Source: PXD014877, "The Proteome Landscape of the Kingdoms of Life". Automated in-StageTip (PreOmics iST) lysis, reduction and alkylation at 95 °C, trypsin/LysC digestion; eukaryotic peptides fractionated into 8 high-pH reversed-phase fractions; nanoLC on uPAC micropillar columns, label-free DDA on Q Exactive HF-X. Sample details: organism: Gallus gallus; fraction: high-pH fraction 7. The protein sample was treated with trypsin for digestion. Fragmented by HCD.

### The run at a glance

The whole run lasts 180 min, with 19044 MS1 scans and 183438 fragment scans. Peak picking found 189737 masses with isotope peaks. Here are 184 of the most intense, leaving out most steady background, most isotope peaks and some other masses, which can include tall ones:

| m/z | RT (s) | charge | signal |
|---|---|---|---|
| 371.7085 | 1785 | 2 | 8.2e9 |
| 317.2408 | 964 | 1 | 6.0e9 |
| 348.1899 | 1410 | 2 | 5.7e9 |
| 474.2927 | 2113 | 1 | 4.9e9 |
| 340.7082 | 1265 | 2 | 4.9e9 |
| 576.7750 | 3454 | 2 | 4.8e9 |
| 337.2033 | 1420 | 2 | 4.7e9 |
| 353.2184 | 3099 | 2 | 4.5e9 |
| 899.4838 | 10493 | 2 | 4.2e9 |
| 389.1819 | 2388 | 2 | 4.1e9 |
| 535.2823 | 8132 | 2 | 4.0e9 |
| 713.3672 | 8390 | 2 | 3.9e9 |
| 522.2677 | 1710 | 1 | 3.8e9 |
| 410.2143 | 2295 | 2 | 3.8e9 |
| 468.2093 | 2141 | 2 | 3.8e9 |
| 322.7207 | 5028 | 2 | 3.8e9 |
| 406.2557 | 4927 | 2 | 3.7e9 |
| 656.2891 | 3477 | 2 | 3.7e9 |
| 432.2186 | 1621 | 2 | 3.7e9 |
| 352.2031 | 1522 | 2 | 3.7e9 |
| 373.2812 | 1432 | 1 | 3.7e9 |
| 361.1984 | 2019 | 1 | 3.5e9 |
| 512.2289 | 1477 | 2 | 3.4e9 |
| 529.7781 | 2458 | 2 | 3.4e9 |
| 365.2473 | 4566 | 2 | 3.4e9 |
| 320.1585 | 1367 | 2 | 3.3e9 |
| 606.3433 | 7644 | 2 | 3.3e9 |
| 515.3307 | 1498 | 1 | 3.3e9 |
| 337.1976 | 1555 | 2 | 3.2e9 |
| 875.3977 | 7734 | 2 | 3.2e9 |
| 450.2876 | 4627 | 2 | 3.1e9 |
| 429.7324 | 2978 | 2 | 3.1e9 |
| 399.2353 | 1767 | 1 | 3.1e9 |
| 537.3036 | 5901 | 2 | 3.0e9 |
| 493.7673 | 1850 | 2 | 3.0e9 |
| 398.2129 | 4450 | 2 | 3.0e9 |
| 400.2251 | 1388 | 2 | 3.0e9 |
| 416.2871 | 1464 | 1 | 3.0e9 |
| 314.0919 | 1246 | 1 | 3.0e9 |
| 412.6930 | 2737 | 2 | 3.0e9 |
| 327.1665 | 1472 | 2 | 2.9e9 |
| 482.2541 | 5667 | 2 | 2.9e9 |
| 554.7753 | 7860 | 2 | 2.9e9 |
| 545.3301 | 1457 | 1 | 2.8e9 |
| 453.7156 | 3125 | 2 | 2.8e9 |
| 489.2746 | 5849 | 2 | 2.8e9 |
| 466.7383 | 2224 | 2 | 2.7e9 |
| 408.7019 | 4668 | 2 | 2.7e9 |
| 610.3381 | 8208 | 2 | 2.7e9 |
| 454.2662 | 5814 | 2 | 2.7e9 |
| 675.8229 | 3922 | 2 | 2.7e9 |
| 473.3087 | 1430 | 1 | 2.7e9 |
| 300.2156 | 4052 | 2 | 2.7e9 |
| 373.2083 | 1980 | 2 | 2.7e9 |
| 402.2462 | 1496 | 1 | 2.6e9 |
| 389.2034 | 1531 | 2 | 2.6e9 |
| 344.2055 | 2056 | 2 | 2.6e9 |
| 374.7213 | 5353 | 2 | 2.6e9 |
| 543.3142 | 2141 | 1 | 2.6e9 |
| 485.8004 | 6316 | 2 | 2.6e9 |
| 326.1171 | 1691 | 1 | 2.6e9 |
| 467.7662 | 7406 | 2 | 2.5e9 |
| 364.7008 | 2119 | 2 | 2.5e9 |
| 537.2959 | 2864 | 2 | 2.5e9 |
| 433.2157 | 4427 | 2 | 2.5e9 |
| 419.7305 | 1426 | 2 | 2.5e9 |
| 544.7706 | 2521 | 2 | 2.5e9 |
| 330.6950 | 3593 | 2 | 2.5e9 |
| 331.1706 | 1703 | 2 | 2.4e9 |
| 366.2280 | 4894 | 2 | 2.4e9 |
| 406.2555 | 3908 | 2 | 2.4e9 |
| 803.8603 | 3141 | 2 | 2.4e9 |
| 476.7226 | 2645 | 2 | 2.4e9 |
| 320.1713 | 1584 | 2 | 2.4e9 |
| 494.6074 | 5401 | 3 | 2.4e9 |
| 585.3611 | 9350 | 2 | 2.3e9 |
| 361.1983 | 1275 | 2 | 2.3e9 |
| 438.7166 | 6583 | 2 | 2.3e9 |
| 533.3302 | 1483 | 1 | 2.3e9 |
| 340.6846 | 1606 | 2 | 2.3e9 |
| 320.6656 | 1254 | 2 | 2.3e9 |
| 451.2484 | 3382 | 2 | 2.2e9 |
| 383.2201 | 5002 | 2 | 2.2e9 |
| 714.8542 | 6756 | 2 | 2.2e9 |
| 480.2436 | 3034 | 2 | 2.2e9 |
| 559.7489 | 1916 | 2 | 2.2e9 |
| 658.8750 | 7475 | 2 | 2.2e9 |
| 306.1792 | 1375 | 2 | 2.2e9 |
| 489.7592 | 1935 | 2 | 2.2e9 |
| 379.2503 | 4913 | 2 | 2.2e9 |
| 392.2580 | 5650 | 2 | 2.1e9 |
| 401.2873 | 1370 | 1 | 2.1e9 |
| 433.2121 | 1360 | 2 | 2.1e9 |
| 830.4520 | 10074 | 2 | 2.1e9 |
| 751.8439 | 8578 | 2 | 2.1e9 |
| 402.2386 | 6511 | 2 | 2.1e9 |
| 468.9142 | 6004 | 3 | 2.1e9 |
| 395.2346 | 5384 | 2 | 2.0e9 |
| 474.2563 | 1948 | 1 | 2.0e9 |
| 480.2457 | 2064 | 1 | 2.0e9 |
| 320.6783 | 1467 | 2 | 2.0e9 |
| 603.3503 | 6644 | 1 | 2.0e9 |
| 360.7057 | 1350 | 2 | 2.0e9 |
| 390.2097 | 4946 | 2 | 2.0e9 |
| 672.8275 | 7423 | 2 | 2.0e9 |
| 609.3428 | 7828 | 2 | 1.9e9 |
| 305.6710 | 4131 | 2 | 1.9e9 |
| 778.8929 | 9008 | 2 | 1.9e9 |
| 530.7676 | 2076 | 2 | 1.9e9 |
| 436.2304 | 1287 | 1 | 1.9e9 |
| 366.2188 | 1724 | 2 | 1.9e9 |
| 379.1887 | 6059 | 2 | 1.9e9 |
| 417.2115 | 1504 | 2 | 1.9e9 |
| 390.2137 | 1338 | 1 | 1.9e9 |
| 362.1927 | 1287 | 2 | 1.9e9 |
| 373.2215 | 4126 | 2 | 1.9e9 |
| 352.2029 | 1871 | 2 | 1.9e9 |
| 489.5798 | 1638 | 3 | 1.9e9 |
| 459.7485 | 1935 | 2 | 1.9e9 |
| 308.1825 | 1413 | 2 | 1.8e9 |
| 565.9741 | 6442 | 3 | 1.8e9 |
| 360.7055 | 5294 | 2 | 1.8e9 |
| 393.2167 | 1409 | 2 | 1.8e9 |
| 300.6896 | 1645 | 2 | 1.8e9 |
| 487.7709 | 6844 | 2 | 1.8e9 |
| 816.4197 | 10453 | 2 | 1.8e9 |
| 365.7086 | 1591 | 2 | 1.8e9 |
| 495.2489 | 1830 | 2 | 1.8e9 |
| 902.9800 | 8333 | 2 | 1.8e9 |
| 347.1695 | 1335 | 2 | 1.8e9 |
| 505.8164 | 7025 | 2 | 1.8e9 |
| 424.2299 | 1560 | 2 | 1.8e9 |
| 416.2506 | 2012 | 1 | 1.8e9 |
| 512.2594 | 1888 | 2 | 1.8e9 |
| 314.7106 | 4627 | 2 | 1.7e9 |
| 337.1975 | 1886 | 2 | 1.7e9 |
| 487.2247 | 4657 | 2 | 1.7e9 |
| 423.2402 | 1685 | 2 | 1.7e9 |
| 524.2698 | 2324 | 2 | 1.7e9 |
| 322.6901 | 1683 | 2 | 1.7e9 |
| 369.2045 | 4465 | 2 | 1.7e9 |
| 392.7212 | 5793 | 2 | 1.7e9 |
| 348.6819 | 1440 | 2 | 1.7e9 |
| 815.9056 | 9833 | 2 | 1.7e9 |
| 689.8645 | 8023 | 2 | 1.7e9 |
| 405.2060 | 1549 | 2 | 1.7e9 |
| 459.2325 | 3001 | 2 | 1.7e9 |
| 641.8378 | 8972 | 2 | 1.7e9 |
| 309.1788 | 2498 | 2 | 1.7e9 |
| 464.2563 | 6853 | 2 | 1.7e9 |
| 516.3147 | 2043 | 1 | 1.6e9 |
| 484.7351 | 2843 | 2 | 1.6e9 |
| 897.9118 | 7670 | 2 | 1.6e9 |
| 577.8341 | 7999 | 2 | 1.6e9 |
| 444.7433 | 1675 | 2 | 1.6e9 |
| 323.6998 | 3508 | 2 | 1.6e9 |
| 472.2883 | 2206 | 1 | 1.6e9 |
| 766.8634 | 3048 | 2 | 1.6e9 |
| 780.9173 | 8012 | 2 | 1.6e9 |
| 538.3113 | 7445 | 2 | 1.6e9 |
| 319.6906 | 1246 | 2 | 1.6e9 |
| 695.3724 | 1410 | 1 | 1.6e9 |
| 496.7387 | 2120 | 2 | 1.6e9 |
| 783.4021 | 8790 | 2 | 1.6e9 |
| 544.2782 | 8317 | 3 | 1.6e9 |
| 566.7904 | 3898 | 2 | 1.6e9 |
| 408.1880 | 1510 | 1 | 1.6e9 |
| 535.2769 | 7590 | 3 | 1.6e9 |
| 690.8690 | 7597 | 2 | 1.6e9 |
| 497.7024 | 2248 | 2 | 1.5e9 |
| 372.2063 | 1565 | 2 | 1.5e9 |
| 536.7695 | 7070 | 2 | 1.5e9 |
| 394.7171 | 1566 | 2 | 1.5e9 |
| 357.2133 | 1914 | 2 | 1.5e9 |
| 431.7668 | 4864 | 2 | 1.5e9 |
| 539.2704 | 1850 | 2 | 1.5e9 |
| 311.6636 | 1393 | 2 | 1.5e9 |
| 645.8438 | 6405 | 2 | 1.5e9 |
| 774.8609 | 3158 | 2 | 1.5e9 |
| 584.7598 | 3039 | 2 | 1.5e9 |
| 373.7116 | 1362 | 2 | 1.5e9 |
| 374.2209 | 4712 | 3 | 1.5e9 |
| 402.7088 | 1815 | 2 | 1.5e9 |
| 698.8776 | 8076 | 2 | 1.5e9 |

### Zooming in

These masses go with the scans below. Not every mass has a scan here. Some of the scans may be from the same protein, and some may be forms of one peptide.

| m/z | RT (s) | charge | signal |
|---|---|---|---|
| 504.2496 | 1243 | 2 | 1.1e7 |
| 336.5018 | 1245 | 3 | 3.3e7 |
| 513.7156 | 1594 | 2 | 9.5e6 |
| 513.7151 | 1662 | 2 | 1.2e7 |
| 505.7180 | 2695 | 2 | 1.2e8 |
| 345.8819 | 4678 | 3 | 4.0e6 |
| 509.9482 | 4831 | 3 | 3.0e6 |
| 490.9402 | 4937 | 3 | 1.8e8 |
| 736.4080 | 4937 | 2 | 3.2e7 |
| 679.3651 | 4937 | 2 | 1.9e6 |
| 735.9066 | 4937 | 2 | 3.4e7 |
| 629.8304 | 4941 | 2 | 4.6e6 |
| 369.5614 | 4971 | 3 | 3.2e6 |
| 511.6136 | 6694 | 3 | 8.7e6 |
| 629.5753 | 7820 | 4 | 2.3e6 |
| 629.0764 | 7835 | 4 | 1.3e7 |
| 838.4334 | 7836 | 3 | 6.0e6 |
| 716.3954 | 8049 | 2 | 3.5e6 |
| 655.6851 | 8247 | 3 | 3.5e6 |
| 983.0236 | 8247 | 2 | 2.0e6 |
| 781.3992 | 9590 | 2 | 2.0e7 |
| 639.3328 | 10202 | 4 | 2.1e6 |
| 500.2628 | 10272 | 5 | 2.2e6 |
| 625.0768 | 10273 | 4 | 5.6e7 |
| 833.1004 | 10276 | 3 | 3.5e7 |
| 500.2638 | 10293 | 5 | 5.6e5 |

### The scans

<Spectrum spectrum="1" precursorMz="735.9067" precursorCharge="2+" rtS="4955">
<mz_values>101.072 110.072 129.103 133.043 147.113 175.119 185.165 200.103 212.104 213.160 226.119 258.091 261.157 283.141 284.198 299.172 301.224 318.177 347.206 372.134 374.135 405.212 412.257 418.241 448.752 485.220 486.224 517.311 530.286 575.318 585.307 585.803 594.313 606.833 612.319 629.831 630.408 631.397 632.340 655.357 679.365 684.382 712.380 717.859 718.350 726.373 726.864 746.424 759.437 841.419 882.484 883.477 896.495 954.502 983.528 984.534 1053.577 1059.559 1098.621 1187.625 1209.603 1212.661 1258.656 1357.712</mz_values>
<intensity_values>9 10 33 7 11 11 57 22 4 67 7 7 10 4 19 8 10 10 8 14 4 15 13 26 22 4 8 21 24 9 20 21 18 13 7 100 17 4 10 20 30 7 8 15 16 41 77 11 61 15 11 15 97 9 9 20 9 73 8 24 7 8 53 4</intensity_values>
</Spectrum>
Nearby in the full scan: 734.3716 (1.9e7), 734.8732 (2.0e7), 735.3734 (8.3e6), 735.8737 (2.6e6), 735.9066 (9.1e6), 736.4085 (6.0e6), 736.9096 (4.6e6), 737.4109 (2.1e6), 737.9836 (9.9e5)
Candidate sequences:
  IVAQYHELVATAR: 99%
Fragment ions:
ion	m/z
imm(Q)	101.072
imm(H)	110.072
y1	175.119
a2	185.165
internal AQ	200.103
b2	213.160
b3	284.198
internal VAQ	299.172
y3	347.206
b4	412.257
y4	418.241
y8^2	448.752
y5	517.311
y9^2	530.286
b5	575.318
y10-H2O^2	585.307
y10-NH3^2	585.803
y10^2	594.313
y11^2	629.831
y12^2	679.365
a6	684.382
b6	712.380
y7	759.437
b7	841.419
y8	896.495
b8	954.502
b9	1053.577
y9	1059.559
y10	1187.625
y11	1258.656
y12	1357.712
Apparently also in the isolation window: C(cam)PNLTHLNLSGNK, charge 2, m/z 734.37; its peaks: y1 147.113, b2 258.091, y2 261.157, y3 318.177, b3 372.134, y4 405.212, b4 485.220, y6 632.340, y8 882.484, y9 983.528

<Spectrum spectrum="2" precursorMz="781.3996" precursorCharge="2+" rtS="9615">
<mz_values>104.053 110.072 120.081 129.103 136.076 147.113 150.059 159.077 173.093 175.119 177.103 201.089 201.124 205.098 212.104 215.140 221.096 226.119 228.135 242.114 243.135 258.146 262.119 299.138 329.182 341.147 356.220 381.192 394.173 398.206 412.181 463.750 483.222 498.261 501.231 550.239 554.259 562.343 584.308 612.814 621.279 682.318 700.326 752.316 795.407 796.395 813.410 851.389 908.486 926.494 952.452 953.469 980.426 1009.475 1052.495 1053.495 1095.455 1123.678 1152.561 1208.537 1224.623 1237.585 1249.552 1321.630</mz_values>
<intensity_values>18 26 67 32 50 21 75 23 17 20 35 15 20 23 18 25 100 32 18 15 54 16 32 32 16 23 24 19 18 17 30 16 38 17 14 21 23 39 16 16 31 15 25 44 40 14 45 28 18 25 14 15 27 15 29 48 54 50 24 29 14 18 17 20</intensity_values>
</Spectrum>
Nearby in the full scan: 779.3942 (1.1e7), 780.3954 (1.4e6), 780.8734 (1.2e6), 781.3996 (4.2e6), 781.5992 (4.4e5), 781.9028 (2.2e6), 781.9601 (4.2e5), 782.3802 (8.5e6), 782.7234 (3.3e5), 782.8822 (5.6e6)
Candidate sequences:
  EAGTAAAQIISATGVAM: 90%
Fragment ions:
ion	m/z
imm(M)	104.053
y1	150.059
a2	173.093
b2	201.089
y2	221.096
internal GVA	228.135
internal TGV	258.146
internal ATGV	329.182
b4-H2O	341.147
b5-H2O	412.181
b6-H2O	483.222
b6	501.231
b7-H2O	554.259
b8-H2O	682.318
b8	700.326
b9-H2O	795.407
b9	813.410
b10-H2O	908.486
b10	926.494
b14-H2O	1224.623

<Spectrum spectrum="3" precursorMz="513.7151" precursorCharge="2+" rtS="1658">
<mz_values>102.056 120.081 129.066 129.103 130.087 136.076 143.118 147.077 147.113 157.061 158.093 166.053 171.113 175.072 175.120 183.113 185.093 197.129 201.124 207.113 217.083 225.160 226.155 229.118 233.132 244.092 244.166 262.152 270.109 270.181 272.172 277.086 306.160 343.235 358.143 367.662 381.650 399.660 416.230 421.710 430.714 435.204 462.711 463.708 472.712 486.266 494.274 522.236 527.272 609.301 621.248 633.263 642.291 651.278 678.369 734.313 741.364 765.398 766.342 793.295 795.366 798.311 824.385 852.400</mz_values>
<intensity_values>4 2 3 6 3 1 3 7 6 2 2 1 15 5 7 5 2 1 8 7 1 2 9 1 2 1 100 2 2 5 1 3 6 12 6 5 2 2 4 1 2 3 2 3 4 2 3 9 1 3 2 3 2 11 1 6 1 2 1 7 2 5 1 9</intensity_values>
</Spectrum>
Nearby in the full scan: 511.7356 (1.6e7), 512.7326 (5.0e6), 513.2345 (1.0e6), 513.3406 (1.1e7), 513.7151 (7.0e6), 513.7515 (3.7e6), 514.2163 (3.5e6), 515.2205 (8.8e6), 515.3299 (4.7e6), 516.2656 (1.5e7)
Candidate sequences:
  EVM(ox)ESEMR: 95%
Fragment ions:
ion	m/z
a1	102.056
y1-NH3	158.093
y1	175.120
a2	201.124
b2	229.118
y2	306.160
b3-H2O	358.143
y6-CH4SO^2	367.662
y6^2	399.660
y3	435.204
y4	522.236
y5-H2O	633.263
y5	651.278
y6-CH4SO	734.313
y6	798.311

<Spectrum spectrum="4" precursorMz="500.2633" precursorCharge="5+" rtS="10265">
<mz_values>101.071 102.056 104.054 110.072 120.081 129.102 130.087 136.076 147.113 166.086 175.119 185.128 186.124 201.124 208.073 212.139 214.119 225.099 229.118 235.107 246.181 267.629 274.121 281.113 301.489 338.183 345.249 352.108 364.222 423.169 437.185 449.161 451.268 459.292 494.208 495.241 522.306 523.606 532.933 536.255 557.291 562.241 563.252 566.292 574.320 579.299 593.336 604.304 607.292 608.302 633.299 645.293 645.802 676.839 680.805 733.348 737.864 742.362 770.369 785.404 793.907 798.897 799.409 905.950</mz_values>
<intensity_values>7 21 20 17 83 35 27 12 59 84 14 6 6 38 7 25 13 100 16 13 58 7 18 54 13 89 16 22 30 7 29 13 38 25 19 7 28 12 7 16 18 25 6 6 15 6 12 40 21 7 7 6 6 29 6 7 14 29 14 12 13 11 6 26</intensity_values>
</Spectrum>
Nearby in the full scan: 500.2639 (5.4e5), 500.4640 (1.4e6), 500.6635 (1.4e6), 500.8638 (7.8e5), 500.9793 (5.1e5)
Candidate sequences:
  SHIIAAEENLHHMIVDLDNVVK: 99%
Fragment ions:
ion	m/z
imm(E)	102.056
imm(M)	104.054
imm(H)	110.072
y1-H2O	129.102
y1-NH3	130.087
y1	147.113
internal IA	185.128
internal NV-CO	186.124
internal DL-CO	201.124
internal NV	214.119
b2	225.099
internal DL	229.118
y2	246.181
b3	338.183
y3	345.249
b4	451.268
y4	459.292
b13^3	495.241
b5	522.306
b14^3	532.933
y5-NH3	557.291
y5	574.320
b6	593.336
b16^3	604.304
b11^2	608.302
b12^2	676.839
b13-H2O^2	733.348
b13^2	742.362
y7-NH3	785.404
b14^2	798.897
b16^2	905.950

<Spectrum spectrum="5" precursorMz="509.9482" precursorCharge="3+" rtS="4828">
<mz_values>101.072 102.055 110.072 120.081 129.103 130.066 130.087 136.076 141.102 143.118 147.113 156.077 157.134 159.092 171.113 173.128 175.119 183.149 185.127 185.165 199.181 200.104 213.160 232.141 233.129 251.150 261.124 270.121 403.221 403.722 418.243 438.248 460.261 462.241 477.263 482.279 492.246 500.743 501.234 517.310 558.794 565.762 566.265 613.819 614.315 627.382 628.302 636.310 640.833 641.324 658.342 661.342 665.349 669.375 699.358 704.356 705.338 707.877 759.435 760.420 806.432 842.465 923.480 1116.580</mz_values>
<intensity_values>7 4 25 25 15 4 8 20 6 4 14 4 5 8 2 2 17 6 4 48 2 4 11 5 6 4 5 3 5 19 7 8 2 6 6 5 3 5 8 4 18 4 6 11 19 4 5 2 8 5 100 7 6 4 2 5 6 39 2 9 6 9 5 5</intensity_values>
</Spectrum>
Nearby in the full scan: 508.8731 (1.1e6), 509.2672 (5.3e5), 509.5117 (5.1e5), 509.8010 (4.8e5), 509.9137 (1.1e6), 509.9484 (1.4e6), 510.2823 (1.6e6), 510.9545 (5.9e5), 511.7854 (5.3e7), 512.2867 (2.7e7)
Relative to scan 1, this peptide measures about 57.02 Da heavier. Shared peaks include scan 1's b2, y1, y4, y5 and y7. Shifted by that mass, divided by the ion's charge: scan 1's y8^2 to 477.263, y9 to 1116.580, y9^2 to 558.794, y11^2 to 658.342, y12^2 to 707.877.
Candidate sequences:
  IVAQYH(cam)ELVATAR: 85%
  other: 15%
Fragment ions:
ion	m/z
imm(Q)	101.072
imm(E)	102.055
imm(H)	110.072
imm(Y)	136.076
internal VA-CO	143.118
internal VA	171.113
y1	175.119
a2	185.165
internal AQ	200.104
b2	213.160
y4	418.243
y8^2	477.263
y5	517.310
y9^2	558.794
y10-H2O^2	613.819
y10-NH3^2	614.315
y11^2	658.342
y12-NH3^2	699.358
y12^2	707.877
y7	759.435
y9	1116.580

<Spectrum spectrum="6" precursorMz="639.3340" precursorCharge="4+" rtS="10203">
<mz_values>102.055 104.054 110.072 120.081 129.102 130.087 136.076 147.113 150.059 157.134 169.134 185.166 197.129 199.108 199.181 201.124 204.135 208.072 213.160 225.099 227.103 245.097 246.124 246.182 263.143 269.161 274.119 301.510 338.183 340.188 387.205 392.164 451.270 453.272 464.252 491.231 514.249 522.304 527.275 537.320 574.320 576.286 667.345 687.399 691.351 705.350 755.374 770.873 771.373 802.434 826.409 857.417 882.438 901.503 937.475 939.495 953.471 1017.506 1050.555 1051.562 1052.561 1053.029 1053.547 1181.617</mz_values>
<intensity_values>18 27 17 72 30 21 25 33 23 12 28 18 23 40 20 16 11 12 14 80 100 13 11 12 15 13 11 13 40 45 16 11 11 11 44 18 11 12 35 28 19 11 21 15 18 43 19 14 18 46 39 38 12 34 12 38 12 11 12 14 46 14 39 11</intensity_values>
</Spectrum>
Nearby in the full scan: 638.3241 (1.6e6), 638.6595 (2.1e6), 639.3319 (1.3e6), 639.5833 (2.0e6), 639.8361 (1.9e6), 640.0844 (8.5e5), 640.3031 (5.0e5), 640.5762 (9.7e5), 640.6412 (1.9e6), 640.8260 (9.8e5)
Candidate sequences:
  SHIIAAEENLH(cam)HMIVDLDNVVK: 30%
  SHIIAAEENLHH(cam)MIVDLDNVVK: 30%
  SHIIAAEE(cam)NLHHMIVDLDNVVK: 5%
  SHIIAAE(cam)ENLHHMIVDLDNVVK: 5%
  other: 30%
Fragment ions (top candidate):
ion	m/z
imm(E)	102.055
imm(M)	104.054
imm(H)	110.072
y1-H2O	129.102
y1-NH3	130.087
y1	147.113
b2	225.099
y2	246.182
b3	338.183
b4	451.270
b13^3	514.249
b5	522.304
y5	574.320
y6	687.399
b12^2	705.350
b13^2	770.873
b13^2 isotope	771.373
y7	802.434
y8	901.503

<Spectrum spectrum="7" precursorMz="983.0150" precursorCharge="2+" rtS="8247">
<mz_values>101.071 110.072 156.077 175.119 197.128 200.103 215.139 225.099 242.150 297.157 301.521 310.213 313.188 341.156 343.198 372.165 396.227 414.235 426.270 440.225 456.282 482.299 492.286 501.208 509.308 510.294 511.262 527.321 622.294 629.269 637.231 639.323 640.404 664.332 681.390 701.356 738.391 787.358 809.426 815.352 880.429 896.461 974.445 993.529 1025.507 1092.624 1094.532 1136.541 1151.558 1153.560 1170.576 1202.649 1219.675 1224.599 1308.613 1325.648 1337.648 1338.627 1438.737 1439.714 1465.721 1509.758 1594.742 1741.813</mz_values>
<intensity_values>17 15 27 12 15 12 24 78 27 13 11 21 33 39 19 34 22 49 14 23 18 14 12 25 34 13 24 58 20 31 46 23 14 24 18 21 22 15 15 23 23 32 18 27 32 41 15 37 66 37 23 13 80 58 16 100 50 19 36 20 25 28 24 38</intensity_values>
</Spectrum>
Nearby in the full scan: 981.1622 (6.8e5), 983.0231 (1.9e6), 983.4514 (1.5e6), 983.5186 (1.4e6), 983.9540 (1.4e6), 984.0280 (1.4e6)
Candidate sequences:
  ITLQAITAQESAVQAVNAH: 90%
Fragment ions:
ion	m/z
imm(Q)	101.071
imm(H)	110.072
y1	156.077
b2-H2O	197.128
internal QA	200.103
b2	215.139
internal LQ	242.150
b3-H2O	310.213
internal LQA	313.188
y3	341.156
internal TLQ	343.198
internal TLQA	414.235
internal LQAI	426.270
y4	440.225
b4	456.282
b5-H2O	509.308
b5-NH3	510.294
y5	511.262
b5	527.321
y6-NH3	622.294
y6	639.323
b6	640.404
y7	738.391
y8	809.426
y9	896.461
y10	1025.507
y11-NH3	1136.541
y11	1153.560
y12	1224.599
y13-NH3	1308.613
y13	1325.648
y14	1438.737
y15	1509.758

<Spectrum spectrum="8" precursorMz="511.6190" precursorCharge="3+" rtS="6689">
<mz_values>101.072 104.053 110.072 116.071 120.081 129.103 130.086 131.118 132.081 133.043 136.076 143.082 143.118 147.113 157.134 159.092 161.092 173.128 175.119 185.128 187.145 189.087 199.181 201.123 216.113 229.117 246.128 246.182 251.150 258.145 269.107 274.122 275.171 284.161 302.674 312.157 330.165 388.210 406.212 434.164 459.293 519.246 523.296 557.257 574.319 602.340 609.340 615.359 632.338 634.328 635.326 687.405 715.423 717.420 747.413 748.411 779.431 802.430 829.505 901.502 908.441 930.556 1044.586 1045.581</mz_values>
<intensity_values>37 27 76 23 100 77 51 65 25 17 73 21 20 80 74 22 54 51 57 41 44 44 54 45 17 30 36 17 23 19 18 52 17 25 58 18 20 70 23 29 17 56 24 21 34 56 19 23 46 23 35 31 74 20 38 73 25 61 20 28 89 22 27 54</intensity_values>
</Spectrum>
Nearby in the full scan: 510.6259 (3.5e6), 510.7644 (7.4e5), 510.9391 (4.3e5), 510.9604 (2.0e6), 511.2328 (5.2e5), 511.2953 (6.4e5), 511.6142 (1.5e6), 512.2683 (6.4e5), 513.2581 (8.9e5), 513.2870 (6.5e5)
Against scan 4, the neutral mass is about 964.44 Da lighter. Recurring here: that scan's y1, y2, y4 and y5.
Candidate sequences:
  LHHMIVDLDNVVK: 90%
Fragment ions:
ion	m/z
imm(M)	104.053
imm(H)	110.072
y1-H2O	129.103
y1-NH3	130.086
y1	147.113
y3^2	173.128
y2	246.182
b2	251.150
b3	388.210
y4	459.293
b4	519.246
y5	574.319
b5	632.338
b11-H2O^2	635.326
y6	687.405
y7	802.430
y8	901.502

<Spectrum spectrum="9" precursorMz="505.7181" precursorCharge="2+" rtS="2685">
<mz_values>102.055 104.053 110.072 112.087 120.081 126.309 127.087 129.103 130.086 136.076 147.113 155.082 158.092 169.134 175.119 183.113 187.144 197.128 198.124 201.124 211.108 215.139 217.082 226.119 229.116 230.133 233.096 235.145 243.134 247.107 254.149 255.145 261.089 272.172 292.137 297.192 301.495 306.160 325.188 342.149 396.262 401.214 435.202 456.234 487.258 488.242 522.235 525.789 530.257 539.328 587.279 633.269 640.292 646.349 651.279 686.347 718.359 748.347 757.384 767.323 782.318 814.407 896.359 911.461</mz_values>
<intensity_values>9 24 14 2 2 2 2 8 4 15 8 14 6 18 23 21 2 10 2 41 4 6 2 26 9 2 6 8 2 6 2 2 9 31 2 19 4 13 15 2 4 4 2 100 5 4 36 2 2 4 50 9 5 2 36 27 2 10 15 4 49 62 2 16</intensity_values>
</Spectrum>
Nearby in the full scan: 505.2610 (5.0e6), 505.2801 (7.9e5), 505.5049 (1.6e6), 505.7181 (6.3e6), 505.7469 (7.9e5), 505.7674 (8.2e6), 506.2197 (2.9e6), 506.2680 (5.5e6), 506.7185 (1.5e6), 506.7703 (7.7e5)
Relative to scan 3, the neutral mass is about 15.99 Da lighter. Recurring here: scan 3's b2, y1, y2, y3, y4 and y5. Moved by the same mass: that scan's y6 to 782.318.
Candidate sequences:
  EVMESEMR: 95%
Fragment ions:
ion	m/z
a1	102.055
imm(M)	104.053
imm(R-NH3)	112.087
y1-NH3	158.092
y1	175.119
a2	201.124
b2-H2O	211.108
b2	229.116
y2	306.160
b3-H2O	342.149
y3	435.202
y4	522.235
y5-H2O	633.269
y5	651.279
y6	782.318
Apparently also in the isolation window: VPGAVGEEPR, charge 2, m/z 505.77; its peaks: b2 197.128, b3 254.149, y2 272.172, b4 325.188, y3 401.214, y4 530.257, y5 587.279, y6 686.347, y7 757.384, y8 814.407, y9 911.461

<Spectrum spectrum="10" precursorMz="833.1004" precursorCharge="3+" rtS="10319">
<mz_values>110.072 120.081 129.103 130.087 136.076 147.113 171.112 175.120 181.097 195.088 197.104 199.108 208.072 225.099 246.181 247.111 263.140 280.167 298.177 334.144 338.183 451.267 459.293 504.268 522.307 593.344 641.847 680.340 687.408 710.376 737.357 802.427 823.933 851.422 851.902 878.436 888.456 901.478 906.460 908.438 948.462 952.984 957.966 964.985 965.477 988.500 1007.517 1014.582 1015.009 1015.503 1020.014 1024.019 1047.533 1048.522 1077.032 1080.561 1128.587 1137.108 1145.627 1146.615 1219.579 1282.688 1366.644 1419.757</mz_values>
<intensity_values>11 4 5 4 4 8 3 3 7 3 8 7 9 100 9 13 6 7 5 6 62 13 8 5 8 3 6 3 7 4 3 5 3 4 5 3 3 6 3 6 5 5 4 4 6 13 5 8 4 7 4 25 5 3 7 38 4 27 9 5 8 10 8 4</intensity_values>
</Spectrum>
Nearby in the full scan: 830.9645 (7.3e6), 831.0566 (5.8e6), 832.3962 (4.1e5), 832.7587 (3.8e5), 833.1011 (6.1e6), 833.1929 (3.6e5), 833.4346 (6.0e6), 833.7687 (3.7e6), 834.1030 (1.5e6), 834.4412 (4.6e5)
The same neutral mass as scan 4, at another charge. Shared peaks include that scan's b2, b3, b4, b5, b6, y1, y2 and y4.
Candidate sequences:
  SHIIAAEENLHHMIVDLDNVVK: 99%
Fragment ions:
ion	m/z
imm(H)	110.072
y1-H2O	129.103
y1-NH3	130.087
y1	147.113
a2	197.104
b2	225.099
y2	246.181
b3	338.183
b4	451.267
y4	459.293
b5	522.307
b6	593.344
y11^2	641.847
y6	687.408
y12^2	710.376
y7	802.427
y14^2	823.933
b8	851.422
y15^2	888.456
y16^2	952.984
b9	965.477
y17^2	988.500
y9	1014.582
y18-H2O^2	1015.009
y18-NH3^2	1015.503
b18^2	1020.014
y18^2	1024.019
b19^2	1077.032
y19^2	1080.561
y10-NH3	1128.587
y20^2	1137.108
y10	1145.627
y11	1282.688
y12	1419.757

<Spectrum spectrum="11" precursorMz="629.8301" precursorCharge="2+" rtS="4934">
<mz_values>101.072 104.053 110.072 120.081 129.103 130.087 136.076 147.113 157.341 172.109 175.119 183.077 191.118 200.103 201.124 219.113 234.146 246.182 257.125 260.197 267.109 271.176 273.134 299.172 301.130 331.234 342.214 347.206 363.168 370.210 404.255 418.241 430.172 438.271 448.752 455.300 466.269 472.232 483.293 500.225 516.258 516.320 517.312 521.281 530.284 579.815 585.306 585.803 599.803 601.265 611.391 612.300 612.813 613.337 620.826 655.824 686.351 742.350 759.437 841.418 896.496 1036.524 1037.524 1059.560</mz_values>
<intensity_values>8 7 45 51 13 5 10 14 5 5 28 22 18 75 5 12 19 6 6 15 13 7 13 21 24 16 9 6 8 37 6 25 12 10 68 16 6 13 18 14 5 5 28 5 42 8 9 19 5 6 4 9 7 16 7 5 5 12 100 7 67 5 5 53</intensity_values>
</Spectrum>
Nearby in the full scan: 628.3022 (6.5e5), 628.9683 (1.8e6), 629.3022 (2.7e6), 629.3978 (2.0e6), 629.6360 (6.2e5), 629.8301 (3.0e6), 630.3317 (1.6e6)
Against scan 1, the neutral mass is about 212.15 Da lighter. Shared peaks include that scan's y3, y4, y5, y7, y8, y8^2, y9 and y9^2. Moved by the same mass: that scan's b4 to 200.103 (b2 here), b5 to 363.168 (b3 here), b6 to 500.225 (b4 here), b8 to 742.350 (b6 here), b9 to 841.418 (b7 here).
Candidate sequences:
  AQYHELVATAR: 99%
Fragment ions:
ion	m/z
imm(Q)	101.072
imm(H)	110.072
imm(Y)	136.076
a2	172.109
y1	175.119
b2-NH3	183.077
b2	200.103
internal HE	267.109
internal YH-CO	273.134
internal YH	301.130
y3	347.206
b3	363.168
y4	418.241
internal YHE	430.172
y8^2	448.752
a4	472.232
b4	500.225
y5	517.312
y9-H2O^2	521.281
y9^2	530.284
y10-H2O^2	585.306
y10-NH3^2	585.803
parent-H2O^2	620.826
b6	742.350
y7	759.437
b7	841.418
y8	896.496
y9	1059.560

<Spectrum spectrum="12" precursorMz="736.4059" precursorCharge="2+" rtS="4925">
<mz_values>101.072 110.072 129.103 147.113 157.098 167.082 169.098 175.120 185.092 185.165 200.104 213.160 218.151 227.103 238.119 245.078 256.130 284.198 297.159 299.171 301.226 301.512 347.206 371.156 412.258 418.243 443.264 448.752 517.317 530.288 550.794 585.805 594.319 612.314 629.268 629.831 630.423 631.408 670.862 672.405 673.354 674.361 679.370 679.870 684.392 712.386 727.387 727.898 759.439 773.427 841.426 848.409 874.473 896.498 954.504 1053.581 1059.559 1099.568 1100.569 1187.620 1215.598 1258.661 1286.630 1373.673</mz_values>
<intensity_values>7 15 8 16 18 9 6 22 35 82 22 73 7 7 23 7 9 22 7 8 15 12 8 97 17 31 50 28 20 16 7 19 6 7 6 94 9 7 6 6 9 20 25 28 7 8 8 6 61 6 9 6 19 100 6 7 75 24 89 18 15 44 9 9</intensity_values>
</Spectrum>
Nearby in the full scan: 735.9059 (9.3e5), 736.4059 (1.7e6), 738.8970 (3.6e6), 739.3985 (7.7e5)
Candidate sequences:
  IVAQYHELVATAR at M+1: 99%
Fragment ions:
ion	m/z
imm(Q)	101.072
imm(H)	110.072
y1	175.120
a2	185.165
internal AQ	200.104
b2	213.160
b3	284.198
internal VAQ	299.171
y3	347.206
b4	412.258
y4	418.243
y8^2	448.752
y5	517.317
y9^2	530.288
y10-NH3^2	585.805
y10^2	594.319
y11^2	629.831
y12-NH3^2	670.862
y12^2	679.370
y12^2 isotope	679.870
a6	684.392
b6	712.386
y7	759.439
b7	841.426
y8	896.498
b8	954.504
b9	1053.581
y9	1059.559
y10	1187.620
y11	1258.661

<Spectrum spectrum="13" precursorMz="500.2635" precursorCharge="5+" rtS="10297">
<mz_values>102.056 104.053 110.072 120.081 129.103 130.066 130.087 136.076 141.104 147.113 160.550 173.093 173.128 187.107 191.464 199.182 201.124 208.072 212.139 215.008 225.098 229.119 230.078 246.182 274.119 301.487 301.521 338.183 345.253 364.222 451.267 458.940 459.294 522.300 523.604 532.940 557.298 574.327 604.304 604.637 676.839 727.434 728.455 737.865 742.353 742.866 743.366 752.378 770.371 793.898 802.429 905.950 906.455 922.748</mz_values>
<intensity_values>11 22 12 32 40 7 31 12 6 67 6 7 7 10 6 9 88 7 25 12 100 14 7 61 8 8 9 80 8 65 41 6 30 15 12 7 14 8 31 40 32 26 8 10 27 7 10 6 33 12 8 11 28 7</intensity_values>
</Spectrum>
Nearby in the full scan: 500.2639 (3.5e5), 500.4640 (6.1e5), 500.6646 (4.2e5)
The same precursor as scan 4. The peaks in common include scan 4's b14^3, b16^2, b16^3, y1, y2, y3, y4 and y5.
Candidate sequences:
  SHIIAAEENLHHMIVDLDNVVK: 99%
Fragment ions:
ion	m/z
imm(E)	102.056
imm(M)	104.053
imm(H)	110.072
y1-H2O	129.103
y1-NH3	130.087
y1	147.113
y3^2	173.128
internal DL-CO	201.124
b2	225.098
internal DL	229.119
internal DN	230.078
y2	246.182
b3	338.183
y3	345.253
b4	451.267
y4	459.294
b5	522.300
b14^3	532.940
y5-NH3	557.298
y5	574.327
b16^3	604.304
b16^3 isotope	604.637
b12^2	676.839
b13^2	742.353
y7	802.429
b16^2	905.950

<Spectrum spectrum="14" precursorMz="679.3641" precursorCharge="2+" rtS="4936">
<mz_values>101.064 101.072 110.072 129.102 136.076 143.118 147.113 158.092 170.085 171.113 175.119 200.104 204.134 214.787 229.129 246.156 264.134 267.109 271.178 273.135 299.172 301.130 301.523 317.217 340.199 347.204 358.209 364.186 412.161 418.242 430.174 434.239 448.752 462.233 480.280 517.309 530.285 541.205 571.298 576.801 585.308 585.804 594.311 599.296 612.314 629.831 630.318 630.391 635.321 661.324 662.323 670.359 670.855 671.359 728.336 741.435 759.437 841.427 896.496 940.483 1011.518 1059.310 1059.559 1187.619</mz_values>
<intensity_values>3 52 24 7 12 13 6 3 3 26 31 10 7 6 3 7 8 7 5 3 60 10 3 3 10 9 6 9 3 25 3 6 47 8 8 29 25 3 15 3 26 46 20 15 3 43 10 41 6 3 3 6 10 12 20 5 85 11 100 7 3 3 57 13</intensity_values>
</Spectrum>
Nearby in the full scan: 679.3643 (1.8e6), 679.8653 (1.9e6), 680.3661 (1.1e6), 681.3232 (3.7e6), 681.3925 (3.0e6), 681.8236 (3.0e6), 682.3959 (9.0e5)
Relative to scan 11, this peptide measures about 99.07 Da heavier. Shared peaks include that scan's y3, y4, y5, y7, y8, y8^2, y9 and y9^2. Shifted by that mass: that scan's b2 to 299.172 (b3 here), b3 to 462.233 (b4 here), b4 to 599.296 (b5 here), b6 to 841.427 (b7 here), b7 to 940.483 (b8 here).
Candidate sequences:
  VAQYHELVATAR: 99%
Fragment ions:
ion	m/z
imm(Q)	101.072
imm(H)	110.072
imm(Y)	136.076
a2	143.118
y1-NH3	158.092
b2	171.113
y1	175.119
internal AQ	200.104
y2-NH3	229.129
y2	246.156
internal HE	267.109
a3	271.178
internal YH-CO	273.135
b3	299.172
internal YH	301.130
y3	347.204
internal YHE-H2O	412.161
y4	418.242
internal YHE	430.174
a4	434.239
y8^2	448.752
b4	462.233
y5	517.309
y9^2	530.285
a5	571.298
y10-H2O^2	585.308
y10-NH3^2	585.804
y10^2	594.311
b5	599.296
y11^2	629.831
y6	630.391
parent-H2O^2	670.359
parent-NH3^2	670.855
parent-NH3^2 isotope	671.359
b6	728.336
y7	759.437
b7	841.427
y8	896.496
b8	940.483
b9	1011.518
y9	1059.559
y10	1187.619

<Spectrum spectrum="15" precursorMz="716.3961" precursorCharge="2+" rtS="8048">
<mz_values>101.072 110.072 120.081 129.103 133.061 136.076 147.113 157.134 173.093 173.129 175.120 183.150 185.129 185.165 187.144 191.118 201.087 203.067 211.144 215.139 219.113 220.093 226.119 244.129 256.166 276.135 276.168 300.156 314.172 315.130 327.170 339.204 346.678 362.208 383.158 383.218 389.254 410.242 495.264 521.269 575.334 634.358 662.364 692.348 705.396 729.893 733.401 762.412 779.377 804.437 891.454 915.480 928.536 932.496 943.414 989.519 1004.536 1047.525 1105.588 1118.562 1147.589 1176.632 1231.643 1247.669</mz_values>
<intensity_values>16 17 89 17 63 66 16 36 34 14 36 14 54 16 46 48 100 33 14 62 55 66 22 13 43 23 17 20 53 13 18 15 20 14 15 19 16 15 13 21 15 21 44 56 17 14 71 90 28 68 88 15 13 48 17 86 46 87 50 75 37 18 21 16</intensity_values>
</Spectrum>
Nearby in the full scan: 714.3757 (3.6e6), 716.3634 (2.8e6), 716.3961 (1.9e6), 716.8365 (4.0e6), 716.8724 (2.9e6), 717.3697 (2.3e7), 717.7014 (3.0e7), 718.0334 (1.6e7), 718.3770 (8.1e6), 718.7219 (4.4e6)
Candidate sequences:
  ALAATLEGALSSTAR: 99%
Fragment ions:
ion	m/z
a2	157.134
y1	175.120
b2	185.129
internal AAT-H2O	226.119
internal AAT	244.129
b3	256.166
internal LEG	300.156
b5-H2O	410.242
y5	521.269
y6	634.358
y7	705.396
y8	762.412
y9	891.454
y10	1004.536
y11	1105.588
y12	1176.632
y13	1247.669

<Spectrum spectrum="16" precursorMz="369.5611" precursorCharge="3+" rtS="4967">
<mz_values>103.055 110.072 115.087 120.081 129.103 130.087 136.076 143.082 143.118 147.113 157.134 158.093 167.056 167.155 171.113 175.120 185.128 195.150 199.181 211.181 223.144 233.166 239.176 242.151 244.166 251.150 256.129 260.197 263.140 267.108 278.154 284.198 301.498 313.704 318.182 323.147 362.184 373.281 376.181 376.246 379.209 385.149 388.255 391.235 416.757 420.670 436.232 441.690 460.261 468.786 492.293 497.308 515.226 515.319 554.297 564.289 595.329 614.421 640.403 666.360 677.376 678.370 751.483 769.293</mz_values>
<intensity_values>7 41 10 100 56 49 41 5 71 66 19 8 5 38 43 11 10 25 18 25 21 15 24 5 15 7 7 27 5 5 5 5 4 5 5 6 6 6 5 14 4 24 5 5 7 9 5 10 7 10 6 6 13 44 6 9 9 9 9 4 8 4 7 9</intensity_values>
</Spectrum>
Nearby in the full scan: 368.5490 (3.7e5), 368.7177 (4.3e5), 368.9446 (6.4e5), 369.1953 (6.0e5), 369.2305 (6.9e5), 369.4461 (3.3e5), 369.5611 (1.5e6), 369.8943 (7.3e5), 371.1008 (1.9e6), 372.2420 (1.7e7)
Candidate sequences:
  AVNAHLQILK: 99%
Fragment ions:
ion	m/z
imm(H)	110.072
y1-H2O	129.103
y1-NH3	130.087
a2	143.118
y1	147.113
b2	171.113
y2	260.197
internal NAH	323.147
y3	373.281
y6^2	376.246
internal HLQ	379.209
internal NAHL	436.232
y8^2	468.786
internal HLQI	492.293
y5	614.421
y6	751.483

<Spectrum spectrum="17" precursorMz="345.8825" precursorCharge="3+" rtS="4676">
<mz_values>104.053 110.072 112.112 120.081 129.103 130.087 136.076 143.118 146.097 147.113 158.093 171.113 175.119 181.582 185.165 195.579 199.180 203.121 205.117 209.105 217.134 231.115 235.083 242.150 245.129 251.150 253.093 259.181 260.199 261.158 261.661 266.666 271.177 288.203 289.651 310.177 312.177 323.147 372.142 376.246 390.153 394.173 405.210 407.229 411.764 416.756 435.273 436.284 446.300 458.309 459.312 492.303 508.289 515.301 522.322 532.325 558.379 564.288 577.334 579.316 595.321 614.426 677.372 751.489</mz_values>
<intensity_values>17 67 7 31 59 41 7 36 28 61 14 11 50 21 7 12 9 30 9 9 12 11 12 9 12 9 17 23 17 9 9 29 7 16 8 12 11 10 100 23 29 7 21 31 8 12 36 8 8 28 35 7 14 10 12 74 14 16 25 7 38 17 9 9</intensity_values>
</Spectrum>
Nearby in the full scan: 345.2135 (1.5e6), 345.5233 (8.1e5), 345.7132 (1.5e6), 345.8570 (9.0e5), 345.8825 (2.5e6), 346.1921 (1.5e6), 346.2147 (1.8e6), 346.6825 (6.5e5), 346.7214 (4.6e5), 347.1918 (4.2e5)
Relative to scan 16, this peptide measures about 71.04 Da lighter. Shared peaks include that scan's y1, y2, y5, y6 and y6^2.
Candidate sequences:
  VNAHLQILK: 99%
Fragment ions:
ion	m/z
imm(H)	110.072
y1-H2O	129.103
y1-NH3	130.087
y1	147.113
y2	260.199
y6^2	376.246
y7^2	411.764
y5	614.426
y6	751.489

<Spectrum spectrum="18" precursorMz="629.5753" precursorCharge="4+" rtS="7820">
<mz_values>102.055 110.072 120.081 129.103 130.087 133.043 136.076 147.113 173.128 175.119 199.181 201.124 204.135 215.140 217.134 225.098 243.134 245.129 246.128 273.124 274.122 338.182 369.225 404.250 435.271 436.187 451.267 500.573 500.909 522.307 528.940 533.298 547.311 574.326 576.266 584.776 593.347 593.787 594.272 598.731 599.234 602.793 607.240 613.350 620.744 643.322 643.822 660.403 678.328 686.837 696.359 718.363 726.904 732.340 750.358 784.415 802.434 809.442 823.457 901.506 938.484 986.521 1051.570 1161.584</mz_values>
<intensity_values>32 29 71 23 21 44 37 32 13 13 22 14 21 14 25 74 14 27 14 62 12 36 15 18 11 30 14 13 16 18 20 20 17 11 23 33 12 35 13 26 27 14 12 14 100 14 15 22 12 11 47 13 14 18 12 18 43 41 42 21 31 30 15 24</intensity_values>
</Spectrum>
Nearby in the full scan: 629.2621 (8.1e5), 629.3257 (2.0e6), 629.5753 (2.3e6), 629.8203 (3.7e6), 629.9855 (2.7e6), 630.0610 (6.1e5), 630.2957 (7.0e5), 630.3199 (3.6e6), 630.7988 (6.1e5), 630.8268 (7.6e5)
Candidate sequences:
  SHIIAAEENLHHM(ox)IVDLDNVVK at M+2: 95%
Fragment ions:
ion	m/z
imm(E)	102.055
imm(H)	110.072
y1-H2O	129.103
y1-NH3	130.087
y1	147.113
y3^2	173.128
b4-H2O^2	217.134
b2	225.098
b3	338.182
internal HIIA	435.271
b4	451.267
b13^3	500.573
b13^3 isotope	500.909
b5	522.307
y5	574.326
b6	593.347
y12^2	718.363
b13^2	750.358
y7-H2O	784.415
y7	802.434
y8	901.506

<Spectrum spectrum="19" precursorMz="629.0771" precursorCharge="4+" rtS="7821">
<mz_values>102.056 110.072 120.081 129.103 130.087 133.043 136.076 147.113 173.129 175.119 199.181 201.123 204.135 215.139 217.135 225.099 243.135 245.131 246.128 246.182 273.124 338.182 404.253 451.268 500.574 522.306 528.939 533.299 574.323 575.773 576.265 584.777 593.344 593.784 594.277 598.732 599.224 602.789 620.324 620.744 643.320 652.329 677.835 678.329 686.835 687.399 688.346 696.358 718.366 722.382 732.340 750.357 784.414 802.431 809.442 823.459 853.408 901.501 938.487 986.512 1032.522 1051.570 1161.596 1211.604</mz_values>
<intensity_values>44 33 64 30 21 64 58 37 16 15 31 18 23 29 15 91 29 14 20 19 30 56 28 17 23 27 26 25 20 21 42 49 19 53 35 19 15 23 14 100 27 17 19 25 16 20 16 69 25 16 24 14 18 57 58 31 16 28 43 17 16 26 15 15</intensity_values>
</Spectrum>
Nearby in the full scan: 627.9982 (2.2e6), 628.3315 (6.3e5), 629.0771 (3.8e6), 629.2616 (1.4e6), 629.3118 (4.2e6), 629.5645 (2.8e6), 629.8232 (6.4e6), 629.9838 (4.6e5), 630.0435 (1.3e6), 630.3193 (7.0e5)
Against scan 13, this peptide measures about 16.00 Da heavier. Recurring here: scan 13's b3, b4, b5, y1, y2, y3^2, y5 and y7. Moved by the same mass, divided by the ion's charge: scan 13's b13^2 to 750.357.
Candidate sequences:
  SHIIAAEENLHHM(ox)IVDLDNVVK: 99%
Fragment ions:
ion	m/z
imm(E)	102.056
imm(H)	110.072
y1-H2O	129.103
y1-NH3	130.087
y1	147.113
y3^2	173.129
b4-H2O^2	217.135
b2	225.099
y2	246.182
b3	338.182
b4	451.268
b13^3	500.574
b5	522.306
y5	574.323
b6	593.344
y6	687.399
y18^3	688.346
y12^2	718.366
b7	722.382
b13^2	750.357
y7-H2O	784.414
y7	802.431
y8	901.501

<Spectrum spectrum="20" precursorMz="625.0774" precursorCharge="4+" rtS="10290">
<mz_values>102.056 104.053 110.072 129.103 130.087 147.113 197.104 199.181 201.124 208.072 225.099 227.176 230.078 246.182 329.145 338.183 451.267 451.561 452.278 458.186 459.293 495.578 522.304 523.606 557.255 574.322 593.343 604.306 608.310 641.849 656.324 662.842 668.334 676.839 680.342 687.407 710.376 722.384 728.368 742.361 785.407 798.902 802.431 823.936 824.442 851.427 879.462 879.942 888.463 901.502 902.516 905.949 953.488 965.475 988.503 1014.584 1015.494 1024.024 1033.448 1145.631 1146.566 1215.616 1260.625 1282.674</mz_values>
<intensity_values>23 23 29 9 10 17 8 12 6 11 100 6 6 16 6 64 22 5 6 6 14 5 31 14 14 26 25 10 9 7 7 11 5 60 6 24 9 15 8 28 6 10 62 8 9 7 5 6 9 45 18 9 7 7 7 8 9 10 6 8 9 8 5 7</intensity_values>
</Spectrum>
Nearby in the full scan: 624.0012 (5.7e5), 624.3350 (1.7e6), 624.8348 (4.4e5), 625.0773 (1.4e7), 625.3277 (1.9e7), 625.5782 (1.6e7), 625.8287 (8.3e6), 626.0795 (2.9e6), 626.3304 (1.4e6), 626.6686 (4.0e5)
The same neutral mass as scan 4, at another charge and at about the same time. The peaks in common include scan 4's b13^2, b14^2, b16^2, b16^3, y1, y2, y4 and y5.
Candidate sequences:
  SHIIAAEENLHHMIVDLDNVVK: 99%
Fragment ions:
ion	m/z
imm(E)	102.056
imm(M)	104.053
imm(H)	110.072
y1-H2O	129.103
y1-NH3	130.087
y1	147.113
a2	197.104
internal II-CO	199.181
b2	225.099
internal II	227.176
internal DN	230.078
y2	246.182
internal DNV	329.145
b3	338.183
b4	451.267
b12^3	451.561
internal DLDN	458.186
y4	459.293
b5	522.304
y5	574.322
b6	593.343
b16^3	604.306
b11^2	608.310
y11^2	641.849
b12^2	676.839
b18^3	680.342
y6	687.407
y12^2	710.376
b7	722.384
b13^2	742.361
y7-NH3	785.407
b14^2	798.902
y7	802.431
y14^2	823.936
y14^2 isotope	824.442
b8	851.427
y15-H2O^2	879.462
y15-NH3^2	879.942
y15^2	888.463
y8	901.502
b16^2	905.949
b17-H2O^2	953.488
b9	965.475
y17^2	988.503
y9	1014.584
y18^2	1024.024
y10	1145.631
b11	1215.616
y11	1282.674

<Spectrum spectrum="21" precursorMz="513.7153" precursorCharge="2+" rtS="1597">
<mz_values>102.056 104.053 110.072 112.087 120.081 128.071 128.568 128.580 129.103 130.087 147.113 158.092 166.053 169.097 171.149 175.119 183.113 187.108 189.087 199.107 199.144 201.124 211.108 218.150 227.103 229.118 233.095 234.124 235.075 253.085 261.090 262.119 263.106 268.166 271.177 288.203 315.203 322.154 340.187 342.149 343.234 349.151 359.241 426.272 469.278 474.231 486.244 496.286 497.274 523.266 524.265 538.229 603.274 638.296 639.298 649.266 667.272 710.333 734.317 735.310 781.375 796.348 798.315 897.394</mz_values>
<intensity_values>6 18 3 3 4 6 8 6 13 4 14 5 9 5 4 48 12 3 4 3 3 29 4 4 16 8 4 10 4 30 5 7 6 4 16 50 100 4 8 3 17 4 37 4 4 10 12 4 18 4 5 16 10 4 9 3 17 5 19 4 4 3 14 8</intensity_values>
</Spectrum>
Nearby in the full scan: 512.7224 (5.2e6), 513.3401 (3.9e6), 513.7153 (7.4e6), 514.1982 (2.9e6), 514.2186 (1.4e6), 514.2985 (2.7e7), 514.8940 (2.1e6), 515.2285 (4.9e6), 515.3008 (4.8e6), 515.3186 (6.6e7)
Same precursor as scan 3. A modification may sit on another residue here, which would move the fragments between the two sites. Recurring here: that scan's b2, y1 and y6.
Candidate sequences:
  EVMESEM(ox)R: 95%
Fragment ions:
ion	m/z
a1	102.056
imm(M)	104.053
imm(R-NH3)	112.087
y1-NH3	158.092
y1	175.119
a2	201.124
b2-H2O	211.108
b2	229.118
y2	322.154
b3-H2O	342.149
y4-CH4SO	474.231
y4	538.229
y5-CH4SO	603.274
y5-H2O	649.266
y5	667.272
y6-CH4SO	734.317
y6	798.315

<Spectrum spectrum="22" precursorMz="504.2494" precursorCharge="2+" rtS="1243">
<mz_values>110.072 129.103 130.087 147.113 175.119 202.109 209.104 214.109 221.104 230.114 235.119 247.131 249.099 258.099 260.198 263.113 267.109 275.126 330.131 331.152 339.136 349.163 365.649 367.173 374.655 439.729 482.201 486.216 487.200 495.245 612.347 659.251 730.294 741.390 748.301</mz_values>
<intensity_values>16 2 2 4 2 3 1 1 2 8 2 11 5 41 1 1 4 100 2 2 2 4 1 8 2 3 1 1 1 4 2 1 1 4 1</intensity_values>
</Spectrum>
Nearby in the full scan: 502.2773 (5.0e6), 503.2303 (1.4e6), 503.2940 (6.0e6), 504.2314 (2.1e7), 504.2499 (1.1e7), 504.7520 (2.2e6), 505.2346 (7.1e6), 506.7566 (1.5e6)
Candidate sequences:
  EHEGSHAIK: 99%
Fragment ions:
ion	m/z
imm(H)	110.072
y1-H2O	129.103
y1-NH3	130.087
y1	147.113
b2-H2O	249.099
y2	260.198
b2	267.109
b6-H2O^2	330.131
b6^2	339.136
b7-H2O^2	365.649
b7^2	374.655
y8^2	439.729
parent-H2O^2	495.245
y6	612.347
b6-H2O	659.251
b7-H2O	730.294
y7	741.390
b7	748.301

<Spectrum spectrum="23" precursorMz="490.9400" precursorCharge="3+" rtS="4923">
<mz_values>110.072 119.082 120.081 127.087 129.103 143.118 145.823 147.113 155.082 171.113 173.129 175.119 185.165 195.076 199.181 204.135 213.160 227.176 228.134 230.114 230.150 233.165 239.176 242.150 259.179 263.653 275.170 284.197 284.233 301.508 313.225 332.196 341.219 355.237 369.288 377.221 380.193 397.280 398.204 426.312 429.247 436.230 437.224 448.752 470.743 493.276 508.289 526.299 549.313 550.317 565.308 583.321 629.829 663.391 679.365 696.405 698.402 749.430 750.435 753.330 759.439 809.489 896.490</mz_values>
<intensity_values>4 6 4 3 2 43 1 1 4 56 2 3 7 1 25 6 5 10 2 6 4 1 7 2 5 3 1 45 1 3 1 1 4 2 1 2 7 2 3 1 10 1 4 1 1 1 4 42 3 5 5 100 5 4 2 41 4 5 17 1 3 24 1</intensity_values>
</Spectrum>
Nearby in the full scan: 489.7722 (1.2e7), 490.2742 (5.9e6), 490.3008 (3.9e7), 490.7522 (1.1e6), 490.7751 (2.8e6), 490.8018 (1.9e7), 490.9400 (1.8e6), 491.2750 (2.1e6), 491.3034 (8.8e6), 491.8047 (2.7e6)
The same neutral mass as scan 1, in a different charge state. Recurring here: that scan's b2, b3, y1, y7, y8, y8^2, y11^2 and y12^2.
Candidate sequences:
  IVAQYHELVATAR: 90%
Fragment ions:
ion	m/z
imm(H)	110.072
y1	175.119
a2	185.165
b2	213.160
b3	284.197
y8^2	448.752
y11^2	629.829
y12^2	679.365
y7	759.439
y8	896.490

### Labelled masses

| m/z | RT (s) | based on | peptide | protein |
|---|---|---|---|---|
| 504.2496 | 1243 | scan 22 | EHEGSHAIK | IMMT |
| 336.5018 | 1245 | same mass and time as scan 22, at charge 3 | EHEGSHAIK | IMMT |
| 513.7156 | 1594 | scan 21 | EVMESEM(ox)R | IMMT |
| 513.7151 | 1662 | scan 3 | EVM(ox)ESEMR | IMMT |
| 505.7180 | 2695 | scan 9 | EVMESEMR | IMMT |
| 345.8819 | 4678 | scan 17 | VNAHLQILK | IMMT |
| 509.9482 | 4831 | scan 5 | IVAQYH(cam)ELVATAR | IMMT |
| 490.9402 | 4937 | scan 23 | IVAQYHELVATAR | IMMT |
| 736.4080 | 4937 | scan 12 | IVAQYHELVATAR at M+1 | IMMT |
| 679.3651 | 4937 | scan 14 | VAQYHELVATAR | IMMT |
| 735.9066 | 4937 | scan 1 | IVAQYHELVATAR | IMMT |
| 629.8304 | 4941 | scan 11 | AQYHELVATAR | IMMT |
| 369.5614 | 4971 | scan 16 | AVNAHLQILK | IMMT |
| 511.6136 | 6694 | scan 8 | LHHMIVDLDNVVK | IMMT |
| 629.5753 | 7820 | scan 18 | SHIIAAEENLHHM(ox)IVDLDNVVK at M+2 | IMMT |
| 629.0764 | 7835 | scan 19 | SHIIAAEENLHHM(ox)IVDLDNVVK | IMMT |
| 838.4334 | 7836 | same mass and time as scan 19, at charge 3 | SHIIAAEENLHHM(ox)IVDLDNVVK | IMMT |
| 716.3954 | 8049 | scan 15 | ALAATLEGALSSTAR | IMMT |
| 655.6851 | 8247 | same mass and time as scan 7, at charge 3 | ITLQAITAQESAVQAVNAH | IMMT |
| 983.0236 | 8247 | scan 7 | ITLQAITAQESAVQAVNAH | IMMT |
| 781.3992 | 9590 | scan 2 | EAGTAAAQIISATGVAM | IMMT |
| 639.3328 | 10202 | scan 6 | SHIIAAEENLH(cam)HMIVDLDNVVK (only a guess) | IMMT, if the peptide is right |
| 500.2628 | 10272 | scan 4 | SHIIAAEENLHHMIVDLDNVVK | IMMT |
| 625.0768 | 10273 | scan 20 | SHIIAAEENLHHMIVDLDNVVK | IMMT |
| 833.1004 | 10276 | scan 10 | SHIIAAEENLHHMIVDLDNVVK | IMMT |
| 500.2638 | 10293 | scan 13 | SHIIAAEENLHHMIVDLDNVVK | IMMT |

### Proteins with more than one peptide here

- Scans 1, 2, 3, 4, 5, 7, 8, 9, 10, 11, 12, 13, 14, 15, 16, 17, 18, 19, 20, 21, 22 and 23: 12 peptides of MICOS complex subunit MIC60 (IMMT, A0A8V0Z4N2). These scans cover residues 144-160, 174-182, 206-244, 309-330, 341-353 and 460-467 of its 742 residues. Scan 6 may belong here too.